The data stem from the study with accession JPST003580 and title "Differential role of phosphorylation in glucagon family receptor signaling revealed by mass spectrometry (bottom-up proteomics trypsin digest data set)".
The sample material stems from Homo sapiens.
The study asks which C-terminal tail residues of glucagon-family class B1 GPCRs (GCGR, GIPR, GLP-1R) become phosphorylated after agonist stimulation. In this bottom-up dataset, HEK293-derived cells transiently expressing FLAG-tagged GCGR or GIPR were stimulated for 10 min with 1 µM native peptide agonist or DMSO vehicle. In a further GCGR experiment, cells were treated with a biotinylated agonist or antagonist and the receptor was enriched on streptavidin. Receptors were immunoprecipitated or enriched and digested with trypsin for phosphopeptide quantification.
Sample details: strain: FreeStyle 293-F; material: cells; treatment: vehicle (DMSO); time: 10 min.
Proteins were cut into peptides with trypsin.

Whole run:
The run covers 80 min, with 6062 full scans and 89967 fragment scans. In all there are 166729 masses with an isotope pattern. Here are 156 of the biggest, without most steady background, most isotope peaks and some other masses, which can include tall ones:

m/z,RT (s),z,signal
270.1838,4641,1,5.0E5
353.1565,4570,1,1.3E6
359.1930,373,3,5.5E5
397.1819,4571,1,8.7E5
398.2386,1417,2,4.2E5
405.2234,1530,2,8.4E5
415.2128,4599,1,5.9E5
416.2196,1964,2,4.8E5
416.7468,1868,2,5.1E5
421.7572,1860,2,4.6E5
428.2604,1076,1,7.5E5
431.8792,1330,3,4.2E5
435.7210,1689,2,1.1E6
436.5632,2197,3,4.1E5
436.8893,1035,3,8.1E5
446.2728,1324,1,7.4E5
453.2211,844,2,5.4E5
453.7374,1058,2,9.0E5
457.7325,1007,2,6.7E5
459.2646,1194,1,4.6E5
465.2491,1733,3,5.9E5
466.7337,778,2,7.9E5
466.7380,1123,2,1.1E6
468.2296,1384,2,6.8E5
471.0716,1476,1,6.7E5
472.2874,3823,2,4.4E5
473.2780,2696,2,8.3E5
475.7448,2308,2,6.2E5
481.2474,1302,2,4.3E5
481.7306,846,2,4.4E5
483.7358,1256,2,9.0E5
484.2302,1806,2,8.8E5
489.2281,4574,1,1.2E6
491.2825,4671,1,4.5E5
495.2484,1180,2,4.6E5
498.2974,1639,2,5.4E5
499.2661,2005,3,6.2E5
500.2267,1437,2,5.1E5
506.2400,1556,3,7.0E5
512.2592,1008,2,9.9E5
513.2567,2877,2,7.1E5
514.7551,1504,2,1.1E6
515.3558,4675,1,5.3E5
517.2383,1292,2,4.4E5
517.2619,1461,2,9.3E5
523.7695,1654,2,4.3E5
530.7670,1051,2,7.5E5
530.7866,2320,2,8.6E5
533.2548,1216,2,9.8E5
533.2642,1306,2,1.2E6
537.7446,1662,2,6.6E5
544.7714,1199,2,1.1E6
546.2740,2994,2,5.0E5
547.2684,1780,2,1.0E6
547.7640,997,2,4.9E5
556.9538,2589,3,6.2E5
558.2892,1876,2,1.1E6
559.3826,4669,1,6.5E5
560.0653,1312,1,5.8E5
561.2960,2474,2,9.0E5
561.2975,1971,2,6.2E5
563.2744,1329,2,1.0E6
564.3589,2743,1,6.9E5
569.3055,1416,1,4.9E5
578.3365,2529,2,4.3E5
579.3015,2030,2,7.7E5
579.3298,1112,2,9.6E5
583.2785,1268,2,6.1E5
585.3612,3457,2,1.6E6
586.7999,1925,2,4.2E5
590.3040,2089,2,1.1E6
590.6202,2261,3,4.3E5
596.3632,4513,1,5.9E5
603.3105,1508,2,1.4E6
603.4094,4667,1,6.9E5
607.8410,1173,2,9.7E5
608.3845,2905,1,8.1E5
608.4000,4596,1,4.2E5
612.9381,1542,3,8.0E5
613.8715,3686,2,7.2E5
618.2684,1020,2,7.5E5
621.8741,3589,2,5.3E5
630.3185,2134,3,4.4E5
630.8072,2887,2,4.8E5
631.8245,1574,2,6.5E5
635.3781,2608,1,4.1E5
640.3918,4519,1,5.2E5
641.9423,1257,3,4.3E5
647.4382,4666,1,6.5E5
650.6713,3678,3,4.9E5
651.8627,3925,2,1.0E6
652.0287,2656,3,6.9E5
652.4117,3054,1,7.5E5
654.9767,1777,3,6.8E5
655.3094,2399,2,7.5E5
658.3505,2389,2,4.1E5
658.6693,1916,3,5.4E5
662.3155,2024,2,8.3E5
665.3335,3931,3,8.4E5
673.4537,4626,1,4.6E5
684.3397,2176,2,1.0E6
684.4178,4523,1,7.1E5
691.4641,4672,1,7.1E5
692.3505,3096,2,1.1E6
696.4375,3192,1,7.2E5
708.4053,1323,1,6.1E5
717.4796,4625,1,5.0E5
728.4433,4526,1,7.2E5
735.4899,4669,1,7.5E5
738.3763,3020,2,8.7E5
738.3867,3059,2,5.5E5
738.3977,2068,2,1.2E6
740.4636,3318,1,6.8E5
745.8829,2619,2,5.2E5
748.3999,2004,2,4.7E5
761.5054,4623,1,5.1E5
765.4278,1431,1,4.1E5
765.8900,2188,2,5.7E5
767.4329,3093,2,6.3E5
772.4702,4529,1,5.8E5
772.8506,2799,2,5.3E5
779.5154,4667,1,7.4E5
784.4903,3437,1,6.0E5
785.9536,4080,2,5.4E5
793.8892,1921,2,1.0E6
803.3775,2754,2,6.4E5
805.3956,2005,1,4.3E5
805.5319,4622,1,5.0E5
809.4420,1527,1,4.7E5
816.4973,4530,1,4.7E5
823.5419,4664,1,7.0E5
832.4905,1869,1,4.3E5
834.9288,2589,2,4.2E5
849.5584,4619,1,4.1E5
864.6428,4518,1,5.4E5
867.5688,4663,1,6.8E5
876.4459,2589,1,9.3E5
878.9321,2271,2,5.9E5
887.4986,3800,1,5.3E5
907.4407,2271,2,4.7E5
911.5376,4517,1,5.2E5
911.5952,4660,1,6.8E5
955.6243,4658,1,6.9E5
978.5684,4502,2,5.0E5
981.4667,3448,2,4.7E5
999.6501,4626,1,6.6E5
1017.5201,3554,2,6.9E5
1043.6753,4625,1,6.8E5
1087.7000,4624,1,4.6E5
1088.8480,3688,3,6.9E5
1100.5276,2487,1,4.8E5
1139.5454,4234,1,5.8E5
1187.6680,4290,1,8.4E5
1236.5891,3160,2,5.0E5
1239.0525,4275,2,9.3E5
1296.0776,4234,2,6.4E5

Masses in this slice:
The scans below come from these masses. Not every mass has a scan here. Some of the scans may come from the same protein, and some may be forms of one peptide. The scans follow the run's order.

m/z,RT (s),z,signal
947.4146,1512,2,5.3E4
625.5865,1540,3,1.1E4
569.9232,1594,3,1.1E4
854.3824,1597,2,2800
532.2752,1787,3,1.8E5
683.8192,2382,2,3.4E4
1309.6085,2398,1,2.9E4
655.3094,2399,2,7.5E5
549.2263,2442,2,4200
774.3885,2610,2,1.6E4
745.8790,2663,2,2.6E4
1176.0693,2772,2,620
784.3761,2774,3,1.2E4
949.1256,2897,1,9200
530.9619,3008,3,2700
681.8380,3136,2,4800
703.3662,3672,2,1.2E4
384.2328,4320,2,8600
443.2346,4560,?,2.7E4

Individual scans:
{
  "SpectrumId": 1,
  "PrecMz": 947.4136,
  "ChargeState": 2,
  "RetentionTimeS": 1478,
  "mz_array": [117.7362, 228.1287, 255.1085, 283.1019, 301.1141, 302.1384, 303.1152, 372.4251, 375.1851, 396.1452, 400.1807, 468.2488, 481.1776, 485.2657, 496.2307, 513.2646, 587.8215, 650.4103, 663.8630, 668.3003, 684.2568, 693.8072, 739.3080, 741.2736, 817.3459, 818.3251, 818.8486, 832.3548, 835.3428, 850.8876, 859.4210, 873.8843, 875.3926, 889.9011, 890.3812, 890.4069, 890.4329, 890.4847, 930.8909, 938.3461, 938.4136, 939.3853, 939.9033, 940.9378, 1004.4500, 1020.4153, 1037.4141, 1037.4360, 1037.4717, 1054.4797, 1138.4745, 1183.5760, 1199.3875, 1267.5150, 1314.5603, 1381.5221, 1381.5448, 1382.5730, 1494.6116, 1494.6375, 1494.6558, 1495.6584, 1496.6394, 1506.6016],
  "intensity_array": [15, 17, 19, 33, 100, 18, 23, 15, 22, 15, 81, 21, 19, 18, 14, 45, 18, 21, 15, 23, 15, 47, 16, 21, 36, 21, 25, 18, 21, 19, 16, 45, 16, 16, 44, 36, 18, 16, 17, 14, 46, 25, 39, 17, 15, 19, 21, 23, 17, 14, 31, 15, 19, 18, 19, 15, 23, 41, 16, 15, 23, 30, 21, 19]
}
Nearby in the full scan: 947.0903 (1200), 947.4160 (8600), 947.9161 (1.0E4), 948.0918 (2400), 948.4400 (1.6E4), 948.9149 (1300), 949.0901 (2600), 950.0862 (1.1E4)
Ions assigned: 283.1019 (b3-H2O), 301.1141 (b3), 400.1807 (b4), 513.2646 (b5), 693.8072 (b12-NH3²⁺), 739.3080 (y12-NH3²⁺), 817.3459 (b14²⁺), 873.8843 (b15²⁺), 889.9011 (y15²⁺), 938.4136 (prec-H2O²⁺), 1037.4360 (y8), 1054.4797 (b10-H2O), 1138.4745 (y9), 1267.5150 (y10), 1381.5448 (y11), 1494.6375 (y12)
Assignment: DGQVINETSQH(+57.02)HDDLE
Estimated confidence: speculative
Next best: DGQVINETSQHH(+57.02)DDLE - speculative; DGQVINETSQHHD(+57.02)DLE - speculative; DGQVINETSQHHDD(+57.02)LE - speculative
Positional isomers that this scan does not fully resolve.

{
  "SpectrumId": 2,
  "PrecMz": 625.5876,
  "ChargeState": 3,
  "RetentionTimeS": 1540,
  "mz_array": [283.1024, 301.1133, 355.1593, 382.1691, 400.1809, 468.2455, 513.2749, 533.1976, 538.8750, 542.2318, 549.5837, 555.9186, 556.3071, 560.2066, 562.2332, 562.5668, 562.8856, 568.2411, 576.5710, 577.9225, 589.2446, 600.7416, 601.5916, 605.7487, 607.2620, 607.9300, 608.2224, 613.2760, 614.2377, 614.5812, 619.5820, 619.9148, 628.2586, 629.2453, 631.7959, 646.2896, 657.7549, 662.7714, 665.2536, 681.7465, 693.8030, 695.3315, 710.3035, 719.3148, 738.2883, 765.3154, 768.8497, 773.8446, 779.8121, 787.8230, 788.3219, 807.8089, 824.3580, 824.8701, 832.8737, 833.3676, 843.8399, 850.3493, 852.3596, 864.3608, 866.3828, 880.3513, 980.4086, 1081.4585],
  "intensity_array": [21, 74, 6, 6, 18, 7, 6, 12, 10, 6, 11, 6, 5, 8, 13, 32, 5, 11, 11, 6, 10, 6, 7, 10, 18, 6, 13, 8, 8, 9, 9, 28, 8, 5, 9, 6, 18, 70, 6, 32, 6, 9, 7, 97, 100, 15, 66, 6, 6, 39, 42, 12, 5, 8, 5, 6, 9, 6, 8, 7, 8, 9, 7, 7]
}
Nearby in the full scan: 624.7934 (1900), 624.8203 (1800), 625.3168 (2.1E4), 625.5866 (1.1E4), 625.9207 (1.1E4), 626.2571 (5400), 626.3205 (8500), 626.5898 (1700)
Ions assigned: no assignments
Assignment: not identified

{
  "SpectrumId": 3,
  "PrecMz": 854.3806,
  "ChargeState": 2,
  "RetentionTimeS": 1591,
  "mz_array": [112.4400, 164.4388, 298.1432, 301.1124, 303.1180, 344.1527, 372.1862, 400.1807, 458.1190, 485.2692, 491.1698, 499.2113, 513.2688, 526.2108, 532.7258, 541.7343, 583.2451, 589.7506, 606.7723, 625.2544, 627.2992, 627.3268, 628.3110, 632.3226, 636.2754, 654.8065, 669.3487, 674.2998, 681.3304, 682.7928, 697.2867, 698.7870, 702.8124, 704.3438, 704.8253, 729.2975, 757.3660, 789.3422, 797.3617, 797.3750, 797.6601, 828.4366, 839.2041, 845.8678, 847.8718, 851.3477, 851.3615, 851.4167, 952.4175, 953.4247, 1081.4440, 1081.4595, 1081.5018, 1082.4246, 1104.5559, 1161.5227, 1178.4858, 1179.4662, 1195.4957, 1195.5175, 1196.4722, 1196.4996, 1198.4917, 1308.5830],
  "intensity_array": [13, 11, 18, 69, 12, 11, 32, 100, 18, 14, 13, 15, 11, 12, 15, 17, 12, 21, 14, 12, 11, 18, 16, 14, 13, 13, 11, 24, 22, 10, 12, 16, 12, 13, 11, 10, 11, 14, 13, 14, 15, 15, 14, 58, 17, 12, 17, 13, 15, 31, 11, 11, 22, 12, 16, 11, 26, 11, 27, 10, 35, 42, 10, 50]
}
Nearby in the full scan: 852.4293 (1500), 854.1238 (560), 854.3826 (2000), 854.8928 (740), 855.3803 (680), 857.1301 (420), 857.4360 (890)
Ions assigned: 301.1124 (b3), 372.1862 (a4), 400.1807 (b4), 485.2692 (a5), 499.2113 (y4), 513.2688 (b5), 532.7258 (y9-NH3²⁺), 589.7506 (y10-NH3²⁺), 627.2992 (b6), 636.2754 (y5), 654.8065 (y11²⁺), 845.8678 (prec-NH3²⁺), 851.3615 (y7), 952.4175 (y8), 1081.4595 (y9), 1178.4858 (y10-NH3), 1195.4957 (y10), 1308.5830 (y11)
Assignment: DGQVINETSQHHDDL
Estimated confidence: firm
Next best: none close

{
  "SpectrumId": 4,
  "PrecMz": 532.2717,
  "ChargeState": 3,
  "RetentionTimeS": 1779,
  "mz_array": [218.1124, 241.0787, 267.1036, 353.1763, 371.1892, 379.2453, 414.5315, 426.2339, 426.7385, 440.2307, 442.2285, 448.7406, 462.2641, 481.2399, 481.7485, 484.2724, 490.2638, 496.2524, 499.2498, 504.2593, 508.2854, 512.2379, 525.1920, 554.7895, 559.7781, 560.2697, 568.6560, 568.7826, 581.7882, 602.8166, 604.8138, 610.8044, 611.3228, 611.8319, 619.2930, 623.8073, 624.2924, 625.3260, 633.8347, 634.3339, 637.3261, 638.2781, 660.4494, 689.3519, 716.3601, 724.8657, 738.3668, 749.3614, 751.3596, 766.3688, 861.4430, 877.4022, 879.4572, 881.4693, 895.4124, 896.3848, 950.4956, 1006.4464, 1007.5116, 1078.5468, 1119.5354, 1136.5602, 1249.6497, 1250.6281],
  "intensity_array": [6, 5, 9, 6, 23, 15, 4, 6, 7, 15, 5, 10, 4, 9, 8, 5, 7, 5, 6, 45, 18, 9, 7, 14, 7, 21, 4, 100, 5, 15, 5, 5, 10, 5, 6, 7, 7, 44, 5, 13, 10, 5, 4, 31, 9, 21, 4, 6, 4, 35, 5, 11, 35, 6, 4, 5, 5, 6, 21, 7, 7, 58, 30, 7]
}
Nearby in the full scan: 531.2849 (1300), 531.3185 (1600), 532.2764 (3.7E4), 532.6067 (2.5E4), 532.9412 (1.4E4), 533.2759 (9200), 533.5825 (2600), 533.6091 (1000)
Ions assigned: 218.1124 (y2), 371.1892 (int(EIQ)), 379.2453 (b3), 440.2307 (b7²⁺), 442.2285 (y4-NH3), 484.2724 (int(IQEL)), 499.2498 (int(QELQ)), 504.2593 (b8²⁺), 508.2854 (b4), 525.1920 (int(HEEE)), 559.7781 (b9-H2O²⁺), 560.2697 (b9-NH3²⁺), 568.7826 (b9²⁺), 625.3260 (b10²⁺), 637.3261 (b5), 689.3519 (b11²⁺), 716.3601 (y6), 724.8657 (b12²⁺), 766.3688 (b6), 861.4430 (b7-H2O), 879.4572 (b7), 1007.5116 (b8), 1119.5354 (b9-NH3), 1136.5602 (b9), 1249.6497 (b10)
Assignment: KLHEEEIQELQAQ
Estimated confidence: firm
Next best: none close

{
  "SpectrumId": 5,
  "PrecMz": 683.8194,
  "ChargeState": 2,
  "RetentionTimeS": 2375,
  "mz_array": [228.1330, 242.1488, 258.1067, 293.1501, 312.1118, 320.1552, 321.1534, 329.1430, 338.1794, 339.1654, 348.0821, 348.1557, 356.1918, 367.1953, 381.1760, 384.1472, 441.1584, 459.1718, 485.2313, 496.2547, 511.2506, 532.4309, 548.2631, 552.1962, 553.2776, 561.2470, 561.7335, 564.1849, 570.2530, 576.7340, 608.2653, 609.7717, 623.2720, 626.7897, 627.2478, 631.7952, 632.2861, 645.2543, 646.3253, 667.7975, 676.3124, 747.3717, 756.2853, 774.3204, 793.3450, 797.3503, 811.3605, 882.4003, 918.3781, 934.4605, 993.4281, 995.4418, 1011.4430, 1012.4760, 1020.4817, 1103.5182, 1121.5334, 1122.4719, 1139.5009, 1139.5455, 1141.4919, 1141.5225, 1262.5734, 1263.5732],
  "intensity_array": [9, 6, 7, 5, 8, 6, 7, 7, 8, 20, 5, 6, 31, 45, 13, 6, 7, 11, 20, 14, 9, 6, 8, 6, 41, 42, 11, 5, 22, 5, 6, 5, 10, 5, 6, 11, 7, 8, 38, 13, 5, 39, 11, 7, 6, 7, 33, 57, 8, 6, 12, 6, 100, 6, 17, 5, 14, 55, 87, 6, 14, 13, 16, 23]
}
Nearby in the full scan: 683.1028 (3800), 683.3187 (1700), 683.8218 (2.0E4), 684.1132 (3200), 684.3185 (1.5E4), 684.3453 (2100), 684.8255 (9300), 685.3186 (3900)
Ions assigned: 228.1330 (b2), 242.1488 (int(LQ)), 258.1067 (int(QE)), 293.1501 (y2-NH3), 329.1430 (int(QEA)), 338.1794 (b3-H2O), 339.1654 (b3-NH3), 356.1918 (b3), 485.2313 (b4), 496.2547 (y3), 561.2470 (y8-H2O²⁺), 561.7335 (y8-NH3²⁺), 570.2530 (y8²⁺), 608.2653 (y4-NH3), 626.7897 (y9²⁺), 793.3450 (y5-H2O), 811.3605 (y5), 882.4003 (y6), 993.4281 (y7-H2O), 1011.4430 (y7), 1122.4719 (y8-NH3), 1139.5009 (y8)
Assignment: NLQEAE(+57.02)EWYK
Estimated confidence: speculative
Next best: NLQEAEE(+57.02)WYK - speculative
Positional isomers that this scan does not fully resolve.

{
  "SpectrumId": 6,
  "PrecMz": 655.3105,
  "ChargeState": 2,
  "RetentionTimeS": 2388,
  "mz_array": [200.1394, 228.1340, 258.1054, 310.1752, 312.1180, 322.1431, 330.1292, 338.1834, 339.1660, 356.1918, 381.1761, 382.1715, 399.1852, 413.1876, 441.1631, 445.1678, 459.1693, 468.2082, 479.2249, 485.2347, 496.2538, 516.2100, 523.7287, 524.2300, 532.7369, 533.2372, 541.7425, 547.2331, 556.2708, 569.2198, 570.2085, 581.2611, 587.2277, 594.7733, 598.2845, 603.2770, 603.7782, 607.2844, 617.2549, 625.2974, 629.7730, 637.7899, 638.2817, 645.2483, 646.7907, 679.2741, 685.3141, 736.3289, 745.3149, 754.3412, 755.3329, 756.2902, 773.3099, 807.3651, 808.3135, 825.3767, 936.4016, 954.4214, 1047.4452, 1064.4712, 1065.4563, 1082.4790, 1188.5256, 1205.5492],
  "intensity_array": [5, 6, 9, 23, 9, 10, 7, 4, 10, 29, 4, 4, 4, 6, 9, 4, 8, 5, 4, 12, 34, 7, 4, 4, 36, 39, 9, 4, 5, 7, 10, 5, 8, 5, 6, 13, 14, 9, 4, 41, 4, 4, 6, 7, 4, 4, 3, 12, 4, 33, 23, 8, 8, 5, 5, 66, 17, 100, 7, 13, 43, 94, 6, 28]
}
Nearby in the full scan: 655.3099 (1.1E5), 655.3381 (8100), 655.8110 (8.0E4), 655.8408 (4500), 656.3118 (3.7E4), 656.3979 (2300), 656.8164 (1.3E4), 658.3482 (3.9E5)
Ions assigned: 200.1394 (a2), 228.1340 (b2), 310.1752 (y2), 312.1180 (int(EAE-H2O)), 330.1292 (int(EAE)), 338.1834 (b3-H2O), 339.1660 (b3-NH3), 356.1918 (b3), 413.1876 (y6²⁺), 445.1678 (int(EEW)), 459.1693 (int(EAEE)), 468.2082 (b4-NH3), 479.2249 (y3-NH3), 485.2347 (b4), 496.2538 (y3), 516.2100 (int(AEEW)), 532.7369 (y8-H2O²⁺), 533.2372 (y8-H2O²⁺ iso1), 541.7425 (y8²⁺), 556.2708 (b5), 598.2845 (y9²⁺), 607.2844 (y4-H2O), 625.2974 (y4), 646.7907 (prec-NH3²⁺), 685.3141 (b6), 736.3289 (y5-H2O), 754.3412 (y5), 807.3651 (y6-H2O), 825.3767 (y6), 936.4016 (y7-H2O), 954.4214 (y7), 1064.4712 (y8-H2O), 1065.4563 (y8-NH3), 1082.4790 (y8)
Assignment: NLQEAEEWYK
Estimated confidence: firm
Next best: none close

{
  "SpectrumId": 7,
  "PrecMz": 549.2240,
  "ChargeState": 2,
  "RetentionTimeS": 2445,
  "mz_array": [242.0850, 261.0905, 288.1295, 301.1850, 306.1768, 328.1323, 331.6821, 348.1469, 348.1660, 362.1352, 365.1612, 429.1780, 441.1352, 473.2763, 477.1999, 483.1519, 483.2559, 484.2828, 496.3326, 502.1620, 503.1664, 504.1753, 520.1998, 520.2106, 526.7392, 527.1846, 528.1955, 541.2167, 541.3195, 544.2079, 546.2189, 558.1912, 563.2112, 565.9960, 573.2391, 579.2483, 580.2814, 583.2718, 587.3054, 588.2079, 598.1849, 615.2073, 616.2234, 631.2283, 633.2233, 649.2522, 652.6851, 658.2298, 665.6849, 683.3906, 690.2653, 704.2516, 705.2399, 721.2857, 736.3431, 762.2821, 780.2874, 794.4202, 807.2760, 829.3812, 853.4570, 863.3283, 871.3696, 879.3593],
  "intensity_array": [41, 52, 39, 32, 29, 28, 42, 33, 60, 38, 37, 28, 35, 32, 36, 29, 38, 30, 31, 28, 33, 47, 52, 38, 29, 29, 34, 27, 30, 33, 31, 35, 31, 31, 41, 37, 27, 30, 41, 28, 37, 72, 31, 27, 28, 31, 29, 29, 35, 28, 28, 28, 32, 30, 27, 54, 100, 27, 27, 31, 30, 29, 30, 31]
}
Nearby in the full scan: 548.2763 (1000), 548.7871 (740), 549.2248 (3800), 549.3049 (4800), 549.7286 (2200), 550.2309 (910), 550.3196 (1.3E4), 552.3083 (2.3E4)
Ions assigned: 261.0905 (b2), 362.1352 (a3), 615.2073 (b5-H2O), 633.2233 (b5), 762.2821 (b6-H2O), 780.2874 (b6)
Assignment: EMEENFAVE
Estimated confidence: tentative
Next best: none close

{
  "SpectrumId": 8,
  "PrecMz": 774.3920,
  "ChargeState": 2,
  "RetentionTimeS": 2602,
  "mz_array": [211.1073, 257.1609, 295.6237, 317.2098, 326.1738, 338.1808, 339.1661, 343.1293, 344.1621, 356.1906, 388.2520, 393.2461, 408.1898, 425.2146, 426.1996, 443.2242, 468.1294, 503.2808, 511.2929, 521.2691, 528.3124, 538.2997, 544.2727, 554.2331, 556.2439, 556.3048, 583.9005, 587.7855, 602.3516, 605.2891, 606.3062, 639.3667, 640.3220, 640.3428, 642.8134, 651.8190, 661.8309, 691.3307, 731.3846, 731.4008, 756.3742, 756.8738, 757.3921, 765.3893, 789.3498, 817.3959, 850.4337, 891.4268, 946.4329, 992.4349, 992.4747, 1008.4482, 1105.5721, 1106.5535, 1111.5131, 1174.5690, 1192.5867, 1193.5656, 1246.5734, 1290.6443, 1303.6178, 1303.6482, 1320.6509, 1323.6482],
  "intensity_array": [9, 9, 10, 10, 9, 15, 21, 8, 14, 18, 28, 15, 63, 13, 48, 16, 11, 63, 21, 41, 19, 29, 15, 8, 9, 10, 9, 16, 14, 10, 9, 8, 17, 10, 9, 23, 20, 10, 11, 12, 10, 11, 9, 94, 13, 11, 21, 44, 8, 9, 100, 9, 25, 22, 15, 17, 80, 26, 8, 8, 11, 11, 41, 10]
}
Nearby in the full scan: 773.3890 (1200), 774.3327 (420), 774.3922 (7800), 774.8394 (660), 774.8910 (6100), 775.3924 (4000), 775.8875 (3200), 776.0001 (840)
Ions assigned: 211.1073 (b2-NH3), 338.1808 (b3-H2O), 339.1661 (b3-NH3), 356.1906 (b3), 425.2146 (b4-H2O), 426.1996 (b4-NH3), 443.2242 (b4), 503.2808 (y4), 528.3124 (a5), 538.2997 (b5-H2O), 544.2727 (y9-H2O²⁺), 556.3048 (b5), 587.7855 (y10-H2O²⁺), 602.3516 (y5), 640.3220 (b6-NH3), 651.8190 (y11-H2O²⁺), 731.4008 (y6), 765.3893 (prec-H2O²⁺), 817.3959 (b7), 891.4268 (y7), 946.4329 (b8), 992.4747 (y8), 1105.5721 (y9), 1174.5690 (y10-H2O), 1192.5867 (y10), 1303.6178 (y11-NH3), 1320.6509 (y11)
Assignment: QVQSLTC(+57.02)EVD(+57.02)ALK
Estimated confidence: tentative
Next best: QVQSLTC(+57.02)EVDALK(+57.02) - speculative
Positional isomers that this scan does not fully resolve.

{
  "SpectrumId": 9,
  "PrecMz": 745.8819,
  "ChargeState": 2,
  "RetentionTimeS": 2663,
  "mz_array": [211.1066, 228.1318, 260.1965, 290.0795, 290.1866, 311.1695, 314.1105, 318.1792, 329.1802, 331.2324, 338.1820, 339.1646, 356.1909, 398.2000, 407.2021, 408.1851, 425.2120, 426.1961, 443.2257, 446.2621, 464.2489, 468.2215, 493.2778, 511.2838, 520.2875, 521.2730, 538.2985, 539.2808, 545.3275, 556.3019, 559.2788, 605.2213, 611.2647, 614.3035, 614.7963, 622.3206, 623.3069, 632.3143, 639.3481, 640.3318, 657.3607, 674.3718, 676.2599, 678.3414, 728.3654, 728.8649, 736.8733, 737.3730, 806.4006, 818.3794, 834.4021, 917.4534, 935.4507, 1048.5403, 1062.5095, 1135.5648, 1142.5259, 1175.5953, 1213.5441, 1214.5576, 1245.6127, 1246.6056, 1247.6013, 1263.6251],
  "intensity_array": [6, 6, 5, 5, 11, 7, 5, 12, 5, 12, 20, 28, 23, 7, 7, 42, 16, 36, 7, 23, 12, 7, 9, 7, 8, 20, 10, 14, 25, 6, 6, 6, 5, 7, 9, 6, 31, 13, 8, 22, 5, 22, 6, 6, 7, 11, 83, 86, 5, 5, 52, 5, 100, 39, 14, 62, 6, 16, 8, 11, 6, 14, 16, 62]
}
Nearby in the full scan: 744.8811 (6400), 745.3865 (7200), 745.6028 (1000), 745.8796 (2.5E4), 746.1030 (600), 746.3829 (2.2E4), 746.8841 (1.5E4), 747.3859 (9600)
Ions assigned: 211.1066 (b2-NH3), 228.1318 (b2), 260.1965 (y2), 290.0795 (int(C(+57.02)E)), 329.1802 (y6-NH3²⁺), 331.2324 (y3), 338.1820 (b3-H2O), 339.1646 (b3-NH3), 356.1909 (b3), 425.2120 (b4-H2O), 426.1961 (b4-NH3), 443.2257 (b4), 446.2621 (y4), 468.2215 (y8²⁺), 538.2985 (b5-H2O), 539.2808 (b5-NH3), 545.3275 (y5), 556.3019 (b5), 559.2788 (y10-H2O²⁺), 623.3069 (y11-H2O²⁺), 632.3143 (y11²⁺), 639.3481 (b6-H2O), 640.3318 (b6-NH3), 657.3607 (b6), 674.3718 (y6), 736.8733 (prec-H2O²⁺), 737.3730 (prec-NH3²⁺), 834.4021 (y7), 917.4534 (y8-H2O), 935.4507 (y8), 1048.5403 (y9), 1135.5648 (y10), 1142.5259 (b10-H2O), 1213.5441 (b11-H2O), 1214.5576 (b11-NH3), 1245.6127 (y11-H2O), 1246.6056 (y11-NH3), 1247.6013 (y11-NH3 iso1), 1263.6251 (y11)
Assignment: QVQSLTC(+57.02)EVDALK
Estimated confidence: firm
Next best: none close

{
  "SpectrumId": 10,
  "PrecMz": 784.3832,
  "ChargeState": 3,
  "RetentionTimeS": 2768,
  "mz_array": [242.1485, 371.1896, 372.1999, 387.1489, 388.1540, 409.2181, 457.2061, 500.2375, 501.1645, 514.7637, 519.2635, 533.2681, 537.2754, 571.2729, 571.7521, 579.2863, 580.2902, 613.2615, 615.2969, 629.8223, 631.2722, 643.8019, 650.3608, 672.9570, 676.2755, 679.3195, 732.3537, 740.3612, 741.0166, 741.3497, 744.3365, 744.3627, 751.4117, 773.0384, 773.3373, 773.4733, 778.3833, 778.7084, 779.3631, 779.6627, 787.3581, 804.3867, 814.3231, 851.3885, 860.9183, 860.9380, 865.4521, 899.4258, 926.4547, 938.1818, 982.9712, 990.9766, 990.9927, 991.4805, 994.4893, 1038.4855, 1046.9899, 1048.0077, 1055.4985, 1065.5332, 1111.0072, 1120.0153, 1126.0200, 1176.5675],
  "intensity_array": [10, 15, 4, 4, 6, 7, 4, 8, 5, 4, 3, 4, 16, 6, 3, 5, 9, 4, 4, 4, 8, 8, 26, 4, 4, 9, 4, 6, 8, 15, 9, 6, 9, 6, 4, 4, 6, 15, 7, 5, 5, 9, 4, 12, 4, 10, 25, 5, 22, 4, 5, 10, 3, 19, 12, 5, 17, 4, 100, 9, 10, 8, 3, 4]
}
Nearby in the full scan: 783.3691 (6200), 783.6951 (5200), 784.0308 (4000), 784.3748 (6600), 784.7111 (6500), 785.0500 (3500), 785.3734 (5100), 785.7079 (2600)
Ions assigned: 242.1485 (b2), 371.1896 (b3), 387.1489 (int(QEE)), 409.2181 (y3), 500.2375 (b4), 514.7637 (b8²⁺), 519.2635 (y4-H2O), 533.2681 (y9²⁺), 537.2754 (y4), 579.2863 (b9²⁺), 613.2615 (b5-H2O), 631.2722 (b5), 643.8019 (b10²⁺), 650.3608 (y5), 679.3195 (b11²⁺), 740.3612 (y12²⁺), 744.3627 (b6), 751.4117 (y6), 778.3833 (prec-H2O³⁺), 778.7084 (prec-NH3³⁺), 804.3867 (y13²⁺), 851.3885 (b14²⁺), 860.9380 (y14²⁺), 865.4521 (y7), 899.4258 (b15-NH3²⁺), 926.4547 (y15²⁺), 990.9766 (y16²⁺), 991.4805 (y16²⁺ iso1), 994.4893 (y8), 1046.9899 (y17-NH3²⁺), 1055.4985 (y17²⁺), 1065.5332 (y9), 1111.0072 (y18-NH3²⁺), 1176.5675 (y10-H2O)
Assignment: LQEEMLQREEAENTLQSFR
Estimated confidence: firm
Next best: none close

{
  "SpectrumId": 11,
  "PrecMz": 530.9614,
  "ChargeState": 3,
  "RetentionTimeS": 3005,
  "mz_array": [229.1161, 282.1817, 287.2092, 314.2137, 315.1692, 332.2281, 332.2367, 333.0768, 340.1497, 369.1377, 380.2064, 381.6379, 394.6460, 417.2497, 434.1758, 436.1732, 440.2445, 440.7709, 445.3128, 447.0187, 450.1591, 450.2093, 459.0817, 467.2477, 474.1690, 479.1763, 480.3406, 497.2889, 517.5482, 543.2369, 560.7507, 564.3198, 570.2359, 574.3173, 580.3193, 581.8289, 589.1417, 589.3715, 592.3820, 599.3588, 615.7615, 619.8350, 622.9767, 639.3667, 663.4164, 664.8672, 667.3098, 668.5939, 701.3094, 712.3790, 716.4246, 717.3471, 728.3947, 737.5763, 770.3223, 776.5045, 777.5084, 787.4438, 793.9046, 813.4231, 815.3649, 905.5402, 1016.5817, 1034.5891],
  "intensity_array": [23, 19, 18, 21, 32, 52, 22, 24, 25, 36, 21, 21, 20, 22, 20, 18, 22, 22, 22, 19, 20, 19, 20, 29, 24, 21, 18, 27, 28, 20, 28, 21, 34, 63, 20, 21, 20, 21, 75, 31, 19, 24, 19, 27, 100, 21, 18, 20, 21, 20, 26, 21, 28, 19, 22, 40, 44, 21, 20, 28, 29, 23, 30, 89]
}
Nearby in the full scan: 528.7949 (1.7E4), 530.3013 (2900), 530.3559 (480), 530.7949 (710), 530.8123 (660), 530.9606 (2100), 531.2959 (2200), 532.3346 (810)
Ions assigned: 229.1161 (b2), 332.2281 (y2), 445.3128 (y3), 581.8289 (y9²⁺), 592.3820 (y4), 663.4164 (y5), 776.5045 (y6), 815.3649 (b7), 905.5402 (y7), 1016.5817 (y8-H2O), 1034.5891 (y8)
Assignment: VESLQEEIAFLK(+57.02)K
Estimated confidence: fair
Next best: VESLQEEIAFLKK(+57.02) - speculative
Positional isomers that this scan does not fully resolve.

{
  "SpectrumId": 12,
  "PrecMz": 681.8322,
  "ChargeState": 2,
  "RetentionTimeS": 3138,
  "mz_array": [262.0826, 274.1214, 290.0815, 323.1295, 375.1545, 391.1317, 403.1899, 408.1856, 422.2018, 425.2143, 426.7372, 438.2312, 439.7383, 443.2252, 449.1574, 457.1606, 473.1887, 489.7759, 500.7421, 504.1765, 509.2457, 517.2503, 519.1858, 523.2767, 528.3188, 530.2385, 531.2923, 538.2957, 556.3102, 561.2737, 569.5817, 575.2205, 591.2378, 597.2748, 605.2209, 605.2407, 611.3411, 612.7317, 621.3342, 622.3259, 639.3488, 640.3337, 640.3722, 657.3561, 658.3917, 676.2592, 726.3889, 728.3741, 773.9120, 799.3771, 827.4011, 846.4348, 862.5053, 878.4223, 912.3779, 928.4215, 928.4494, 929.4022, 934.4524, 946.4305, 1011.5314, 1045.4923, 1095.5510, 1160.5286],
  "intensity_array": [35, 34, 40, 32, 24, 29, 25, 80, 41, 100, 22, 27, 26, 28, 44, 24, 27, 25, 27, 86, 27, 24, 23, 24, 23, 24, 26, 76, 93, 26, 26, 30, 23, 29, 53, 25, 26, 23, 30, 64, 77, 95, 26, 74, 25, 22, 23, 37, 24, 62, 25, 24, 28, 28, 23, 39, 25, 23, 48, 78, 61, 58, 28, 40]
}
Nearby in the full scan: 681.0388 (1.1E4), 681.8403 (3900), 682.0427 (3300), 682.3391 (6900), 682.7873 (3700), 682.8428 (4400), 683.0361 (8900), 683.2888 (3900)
Against scan 9, the neutral mass is about 128.10 Da lighter. Recurring here: that scan's b4, b5 and b6.
Ions assigned: 391.1317 (int(TC(+57.02)E)), 425.2143 (b4-H2O), 443.2252 (b4), 504.1765 (int(C(+57.02)EVD)), 538.2957 (b5-H2O), 556.3102 (b5), 639.3488 (b6-H2O), 640.3337 (b6-NH3), 657.3561 (b6), 799.3771 (b7-H2O), 928.4215 (b8-H2O), 929.4022 (b8-NH3), 946.4305 (b8), 1045.4923 (b9), 1160.5286 (b10)
Assignment: QVQSLTC(+57.02)EVDAL
Estimated confidence: firm
Next best: none close

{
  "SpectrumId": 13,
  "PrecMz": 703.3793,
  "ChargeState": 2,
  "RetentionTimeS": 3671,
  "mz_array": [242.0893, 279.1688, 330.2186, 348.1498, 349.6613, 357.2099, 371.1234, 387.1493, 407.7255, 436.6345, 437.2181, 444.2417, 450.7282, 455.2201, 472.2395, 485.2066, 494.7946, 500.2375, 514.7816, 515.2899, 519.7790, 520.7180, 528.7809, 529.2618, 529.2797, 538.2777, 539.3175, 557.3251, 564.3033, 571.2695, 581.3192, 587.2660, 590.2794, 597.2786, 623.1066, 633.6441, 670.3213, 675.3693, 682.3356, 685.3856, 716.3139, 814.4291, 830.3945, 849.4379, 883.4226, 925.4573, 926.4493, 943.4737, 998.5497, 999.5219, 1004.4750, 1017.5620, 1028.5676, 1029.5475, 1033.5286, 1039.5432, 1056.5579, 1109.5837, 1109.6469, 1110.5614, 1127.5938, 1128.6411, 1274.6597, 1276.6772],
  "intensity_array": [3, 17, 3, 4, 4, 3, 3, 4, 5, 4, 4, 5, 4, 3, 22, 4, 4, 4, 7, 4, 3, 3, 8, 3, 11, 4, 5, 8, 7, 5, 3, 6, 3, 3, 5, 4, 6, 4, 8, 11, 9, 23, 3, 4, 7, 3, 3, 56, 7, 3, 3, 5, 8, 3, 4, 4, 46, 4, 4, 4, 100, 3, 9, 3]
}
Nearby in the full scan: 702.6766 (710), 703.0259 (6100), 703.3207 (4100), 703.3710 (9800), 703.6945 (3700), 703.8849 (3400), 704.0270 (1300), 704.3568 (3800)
Ions assigned: 279.1688 (y2), 357.2099 (b3), 387.1493 (int(QEE)), 444.2417 (b4), 472.2395 (b8²⁺), 500.2375 (int(LQEE)), 519.7790 (b9-H2O²⁺), 528.7809 (b9²⁺), 539.3175 (b5-H2O), 557.3251 (b5), 564.3033 (b10²⁺), 685.3856 (b6), 814.4291 (b7), 849.4379 (y7), 925.4573 (b8-H2O), 926.4493 (b8-NH3), 943.4737 (b8), 1028.5676 (a9), 1039.5432 (b9-NH3), 1056.5579 (b9), 1109.5837 (b10-H2O), 1110.5614 (b10-NH3), 1127.5938 (b10), 1274.6597 (b11)
Assignment: KVESLQEEIAFL
Estimated confidence: firm
Next best: none close

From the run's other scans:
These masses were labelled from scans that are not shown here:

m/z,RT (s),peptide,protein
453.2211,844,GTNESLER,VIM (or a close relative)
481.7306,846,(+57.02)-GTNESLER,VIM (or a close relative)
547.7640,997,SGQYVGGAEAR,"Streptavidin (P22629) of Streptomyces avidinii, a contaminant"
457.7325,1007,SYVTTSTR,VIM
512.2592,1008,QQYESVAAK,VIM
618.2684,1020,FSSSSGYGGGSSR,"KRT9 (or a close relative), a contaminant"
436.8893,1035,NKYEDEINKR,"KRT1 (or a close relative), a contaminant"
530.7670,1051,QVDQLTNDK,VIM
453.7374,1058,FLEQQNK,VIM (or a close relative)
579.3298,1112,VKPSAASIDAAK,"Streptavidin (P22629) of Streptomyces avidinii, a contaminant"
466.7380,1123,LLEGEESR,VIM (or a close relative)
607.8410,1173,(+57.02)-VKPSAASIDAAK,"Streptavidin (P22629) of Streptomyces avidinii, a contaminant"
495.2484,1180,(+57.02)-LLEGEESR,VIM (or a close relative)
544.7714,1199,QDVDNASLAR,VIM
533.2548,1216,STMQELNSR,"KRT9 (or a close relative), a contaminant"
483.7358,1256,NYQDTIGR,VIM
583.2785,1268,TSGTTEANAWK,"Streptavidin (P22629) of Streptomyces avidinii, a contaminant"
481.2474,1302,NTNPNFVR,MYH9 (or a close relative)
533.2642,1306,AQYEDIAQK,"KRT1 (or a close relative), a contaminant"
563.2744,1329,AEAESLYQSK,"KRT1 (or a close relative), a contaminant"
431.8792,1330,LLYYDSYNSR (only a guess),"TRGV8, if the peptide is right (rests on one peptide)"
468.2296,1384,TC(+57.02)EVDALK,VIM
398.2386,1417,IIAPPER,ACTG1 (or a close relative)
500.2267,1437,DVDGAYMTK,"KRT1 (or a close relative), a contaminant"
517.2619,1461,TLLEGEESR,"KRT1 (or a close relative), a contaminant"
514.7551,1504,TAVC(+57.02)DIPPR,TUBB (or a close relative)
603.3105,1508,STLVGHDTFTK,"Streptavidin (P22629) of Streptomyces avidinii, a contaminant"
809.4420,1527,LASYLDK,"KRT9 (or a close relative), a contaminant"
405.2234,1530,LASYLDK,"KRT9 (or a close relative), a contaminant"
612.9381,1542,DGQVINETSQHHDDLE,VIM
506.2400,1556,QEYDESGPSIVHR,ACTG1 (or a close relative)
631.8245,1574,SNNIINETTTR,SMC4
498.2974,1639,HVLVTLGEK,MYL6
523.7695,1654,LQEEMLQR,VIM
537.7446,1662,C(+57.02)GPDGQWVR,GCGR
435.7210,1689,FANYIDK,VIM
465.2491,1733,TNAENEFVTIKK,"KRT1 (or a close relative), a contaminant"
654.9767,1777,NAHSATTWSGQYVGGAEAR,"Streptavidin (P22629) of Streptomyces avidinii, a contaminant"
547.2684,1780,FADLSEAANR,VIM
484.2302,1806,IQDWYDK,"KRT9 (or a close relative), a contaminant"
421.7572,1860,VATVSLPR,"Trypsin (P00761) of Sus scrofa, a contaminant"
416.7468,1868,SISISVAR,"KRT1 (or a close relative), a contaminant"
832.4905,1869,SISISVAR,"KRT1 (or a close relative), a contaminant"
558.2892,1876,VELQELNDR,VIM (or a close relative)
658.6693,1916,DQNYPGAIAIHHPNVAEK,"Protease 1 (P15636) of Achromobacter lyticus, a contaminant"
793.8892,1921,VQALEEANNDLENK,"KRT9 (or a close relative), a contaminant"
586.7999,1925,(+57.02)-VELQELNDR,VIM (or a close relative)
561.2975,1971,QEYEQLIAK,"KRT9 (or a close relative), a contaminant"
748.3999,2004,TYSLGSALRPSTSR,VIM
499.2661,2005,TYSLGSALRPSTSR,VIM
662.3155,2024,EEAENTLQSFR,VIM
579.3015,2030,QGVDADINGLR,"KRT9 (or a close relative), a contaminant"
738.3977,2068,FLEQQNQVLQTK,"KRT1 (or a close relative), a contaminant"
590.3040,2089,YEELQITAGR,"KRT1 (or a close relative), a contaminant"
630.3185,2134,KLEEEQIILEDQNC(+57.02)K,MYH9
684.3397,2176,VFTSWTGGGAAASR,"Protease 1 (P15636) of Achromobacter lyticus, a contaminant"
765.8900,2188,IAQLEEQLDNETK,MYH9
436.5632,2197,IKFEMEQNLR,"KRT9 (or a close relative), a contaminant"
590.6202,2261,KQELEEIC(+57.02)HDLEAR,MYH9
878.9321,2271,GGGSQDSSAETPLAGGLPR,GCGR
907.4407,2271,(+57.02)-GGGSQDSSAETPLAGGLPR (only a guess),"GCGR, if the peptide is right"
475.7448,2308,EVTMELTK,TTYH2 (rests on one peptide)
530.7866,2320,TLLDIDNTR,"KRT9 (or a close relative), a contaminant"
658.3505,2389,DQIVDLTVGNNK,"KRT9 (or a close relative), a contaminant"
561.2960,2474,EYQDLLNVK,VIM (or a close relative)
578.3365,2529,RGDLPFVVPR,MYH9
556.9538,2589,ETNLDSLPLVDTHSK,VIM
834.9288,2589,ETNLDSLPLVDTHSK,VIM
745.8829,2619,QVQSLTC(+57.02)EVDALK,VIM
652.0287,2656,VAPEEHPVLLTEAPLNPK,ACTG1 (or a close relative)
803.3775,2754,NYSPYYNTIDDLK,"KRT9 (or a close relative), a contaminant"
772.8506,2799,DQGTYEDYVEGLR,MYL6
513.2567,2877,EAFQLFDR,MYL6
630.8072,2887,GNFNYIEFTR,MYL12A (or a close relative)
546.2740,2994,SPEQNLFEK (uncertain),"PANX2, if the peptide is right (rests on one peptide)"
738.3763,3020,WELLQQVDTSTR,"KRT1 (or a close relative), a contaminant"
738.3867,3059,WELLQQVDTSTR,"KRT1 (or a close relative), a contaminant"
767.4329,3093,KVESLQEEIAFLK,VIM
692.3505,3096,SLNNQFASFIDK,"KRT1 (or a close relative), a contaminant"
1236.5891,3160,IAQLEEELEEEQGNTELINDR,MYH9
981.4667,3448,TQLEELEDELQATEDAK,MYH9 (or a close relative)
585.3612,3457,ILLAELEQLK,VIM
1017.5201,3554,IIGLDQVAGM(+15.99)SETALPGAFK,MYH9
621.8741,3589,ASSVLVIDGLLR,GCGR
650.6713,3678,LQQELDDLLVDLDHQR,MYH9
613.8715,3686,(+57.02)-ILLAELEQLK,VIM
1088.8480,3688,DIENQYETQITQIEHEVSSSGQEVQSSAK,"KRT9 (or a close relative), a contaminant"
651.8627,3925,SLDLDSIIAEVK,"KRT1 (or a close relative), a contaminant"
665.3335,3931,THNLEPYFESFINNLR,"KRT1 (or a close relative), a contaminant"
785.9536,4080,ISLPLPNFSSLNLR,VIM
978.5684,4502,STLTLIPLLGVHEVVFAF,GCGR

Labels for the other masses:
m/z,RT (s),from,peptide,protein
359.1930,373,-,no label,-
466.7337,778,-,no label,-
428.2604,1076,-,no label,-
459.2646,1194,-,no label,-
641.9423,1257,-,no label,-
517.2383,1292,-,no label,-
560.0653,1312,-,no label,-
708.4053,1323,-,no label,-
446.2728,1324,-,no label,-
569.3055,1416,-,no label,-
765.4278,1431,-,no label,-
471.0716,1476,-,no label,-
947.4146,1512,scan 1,DGQVINETSQH(+57.02)HDDLE (only a guess),"VIM, if the peptide is right"
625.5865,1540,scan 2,no label,-
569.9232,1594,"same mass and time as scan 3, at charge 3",DGQVINETSQHHDDL,VIM
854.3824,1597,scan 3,DGQVINETSQHHDDL,VIM
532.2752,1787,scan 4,KLHEEEIQELQAQ,VIM
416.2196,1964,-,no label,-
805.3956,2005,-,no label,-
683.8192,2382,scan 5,NLQEAE(+57.02)EWYK (only a guess),"VIM (or a close relative), if the peptide is right"
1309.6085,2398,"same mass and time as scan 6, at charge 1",NLQEAEEWYK,VIM (or a close relative)
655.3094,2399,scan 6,NLQEAEEWYK,VIM (or a close relative)
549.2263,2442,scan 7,EMEENFAVE (only a guess),"VIM, if the peptide is right"
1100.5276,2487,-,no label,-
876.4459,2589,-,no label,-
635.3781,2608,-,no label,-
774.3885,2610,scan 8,QVQSLTC(+57.02)EVD(+57.02)ALK (only a guess),"VIM, if the peptide is right"
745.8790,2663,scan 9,QVQSLTC(+57.02)EVDALK,VIM
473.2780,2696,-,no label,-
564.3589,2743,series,"probably an ethoxylated polymer, one of a series with steps of C2H4O",-
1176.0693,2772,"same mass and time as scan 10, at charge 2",LQEEMLQREEAENTLQSFR,VIM
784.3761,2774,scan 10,LQEEMLQREEAENTLQSFR,VIM
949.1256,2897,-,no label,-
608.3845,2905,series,"probably an ethoxylated polymer, one of a series with steps of C2H4O",-
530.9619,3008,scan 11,VESLQEEIAFLK(+57.02)K (uncertain),"VIM, if the peptide is right"
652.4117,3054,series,"probably an ethoxylated polymer, one of a series with steps of C2H4O",-
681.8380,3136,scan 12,QVQSLTC(+57.02)EVDAL,VIM
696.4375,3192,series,"probably an ethoxylated polymer, one of a series with steps of C2H4O",-
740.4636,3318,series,"probably an ethoxylated polymer, one of a series with steps of C2H4O",-
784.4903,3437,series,"probably an ethoxylated polymer, one of a series with steps of C2H4O",-
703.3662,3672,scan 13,KVESLQEEIAFL,VIM
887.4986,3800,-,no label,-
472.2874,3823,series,"probably an ethoxylated polymer, one of a series with steps of C2H4O",-
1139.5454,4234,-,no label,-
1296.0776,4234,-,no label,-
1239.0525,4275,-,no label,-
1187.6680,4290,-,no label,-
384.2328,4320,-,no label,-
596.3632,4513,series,"probably an ethoxylated polymer, one of a series with steps of C2H4O",-
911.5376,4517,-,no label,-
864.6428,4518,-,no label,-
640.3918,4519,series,"probably an ethoxylated polymer, one of a series with steps of C2H4O",-
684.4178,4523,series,"probably an ethoxylated polymer, one of a series with steps of C2H4O",-
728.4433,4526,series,"probably an ethoxylated polymer, one of a series with steps of C2H4O",-
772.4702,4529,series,"probably an ethoxylated polymer, one of a series with steps of C2H4O",-
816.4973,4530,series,"probably an ethoxylated polymer, one of a series with steps of C2H4O",-
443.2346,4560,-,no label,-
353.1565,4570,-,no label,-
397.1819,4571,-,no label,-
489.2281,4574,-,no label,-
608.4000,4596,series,"probably an ethoxylated polymer, one of a series with steps of C2H4O",-
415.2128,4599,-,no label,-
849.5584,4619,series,"probably an ethoxylated polymer, one of a series with steps of C2H4O",-
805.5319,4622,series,"probably an ethoxylated polymer, one of a series with steps of C2H4O",-
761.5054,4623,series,"probably an ethoxylated polymer, one of a series with steps of C2H4O",-
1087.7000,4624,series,"probably an ethoxylated polymer, one of a series with steps of C2H4O",-
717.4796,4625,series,"probably an ethoxylated polymer, one of a series with steps of C2H4O",-
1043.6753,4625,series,"probably an ethoxylated polymer, one of a series with steps of C2H4O",-
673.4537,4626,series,"probably an ethoxylated polymer, one of a series with steps of C2H4O",-
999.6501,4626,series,"probably an ethoxylated polymer, one of a series with steps of C2H4O",-
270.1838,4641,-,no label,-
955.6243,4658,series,"probably an ethoxylated polymer, one of a series with steps of C2H4O",-
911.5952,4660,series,"probably an ethoxylated polymer, one of a series with steps of C2H4O",-
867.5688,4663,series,"probably an ethoxylated polymer, one of a series with steps of C2H4O",-
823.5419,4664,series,"probably an ethoxylated polymer, one of a series with steps of C2H4O",-
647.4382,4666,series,"probably an ethoxylated polymer, one of a series with steps of C2H4O",-
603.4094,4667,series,"probably an ethoxylated polymer, one of a series with steps of C2H4O",-
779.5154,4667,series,"probably an ethoxylated polymer, one of a series with steps of C2H4O",-
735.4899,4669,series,"probably an ethoxylated polymer, one of a series with steps of C2H4O",-
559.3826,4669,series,"probably an ethoxylated polymer, one of a series with steps of C2H4O",-
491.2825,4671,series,"probably an ethoxylated polymer, one of a series with steps of C2H4O",-
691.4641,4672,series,"probably an ethoxylated polymer, one of a series with steps of C2H4O",-
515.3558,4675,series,"probably an ethoxylated polymer, one of a series with steps of C2H4O",-

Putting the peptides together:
- Scans 3, 4, 6, 9, 10, 12 and 13: 7 peptides of Vimentin (VIM, P08670). These scans cover residues 189-207, 223-234, 236-248, 283-292, 322-334 and 451-465 of its 466 residues. 1 of the peptides could also come from a close relative. Scans 1, 5, 7, 8 and 11 may belong here too.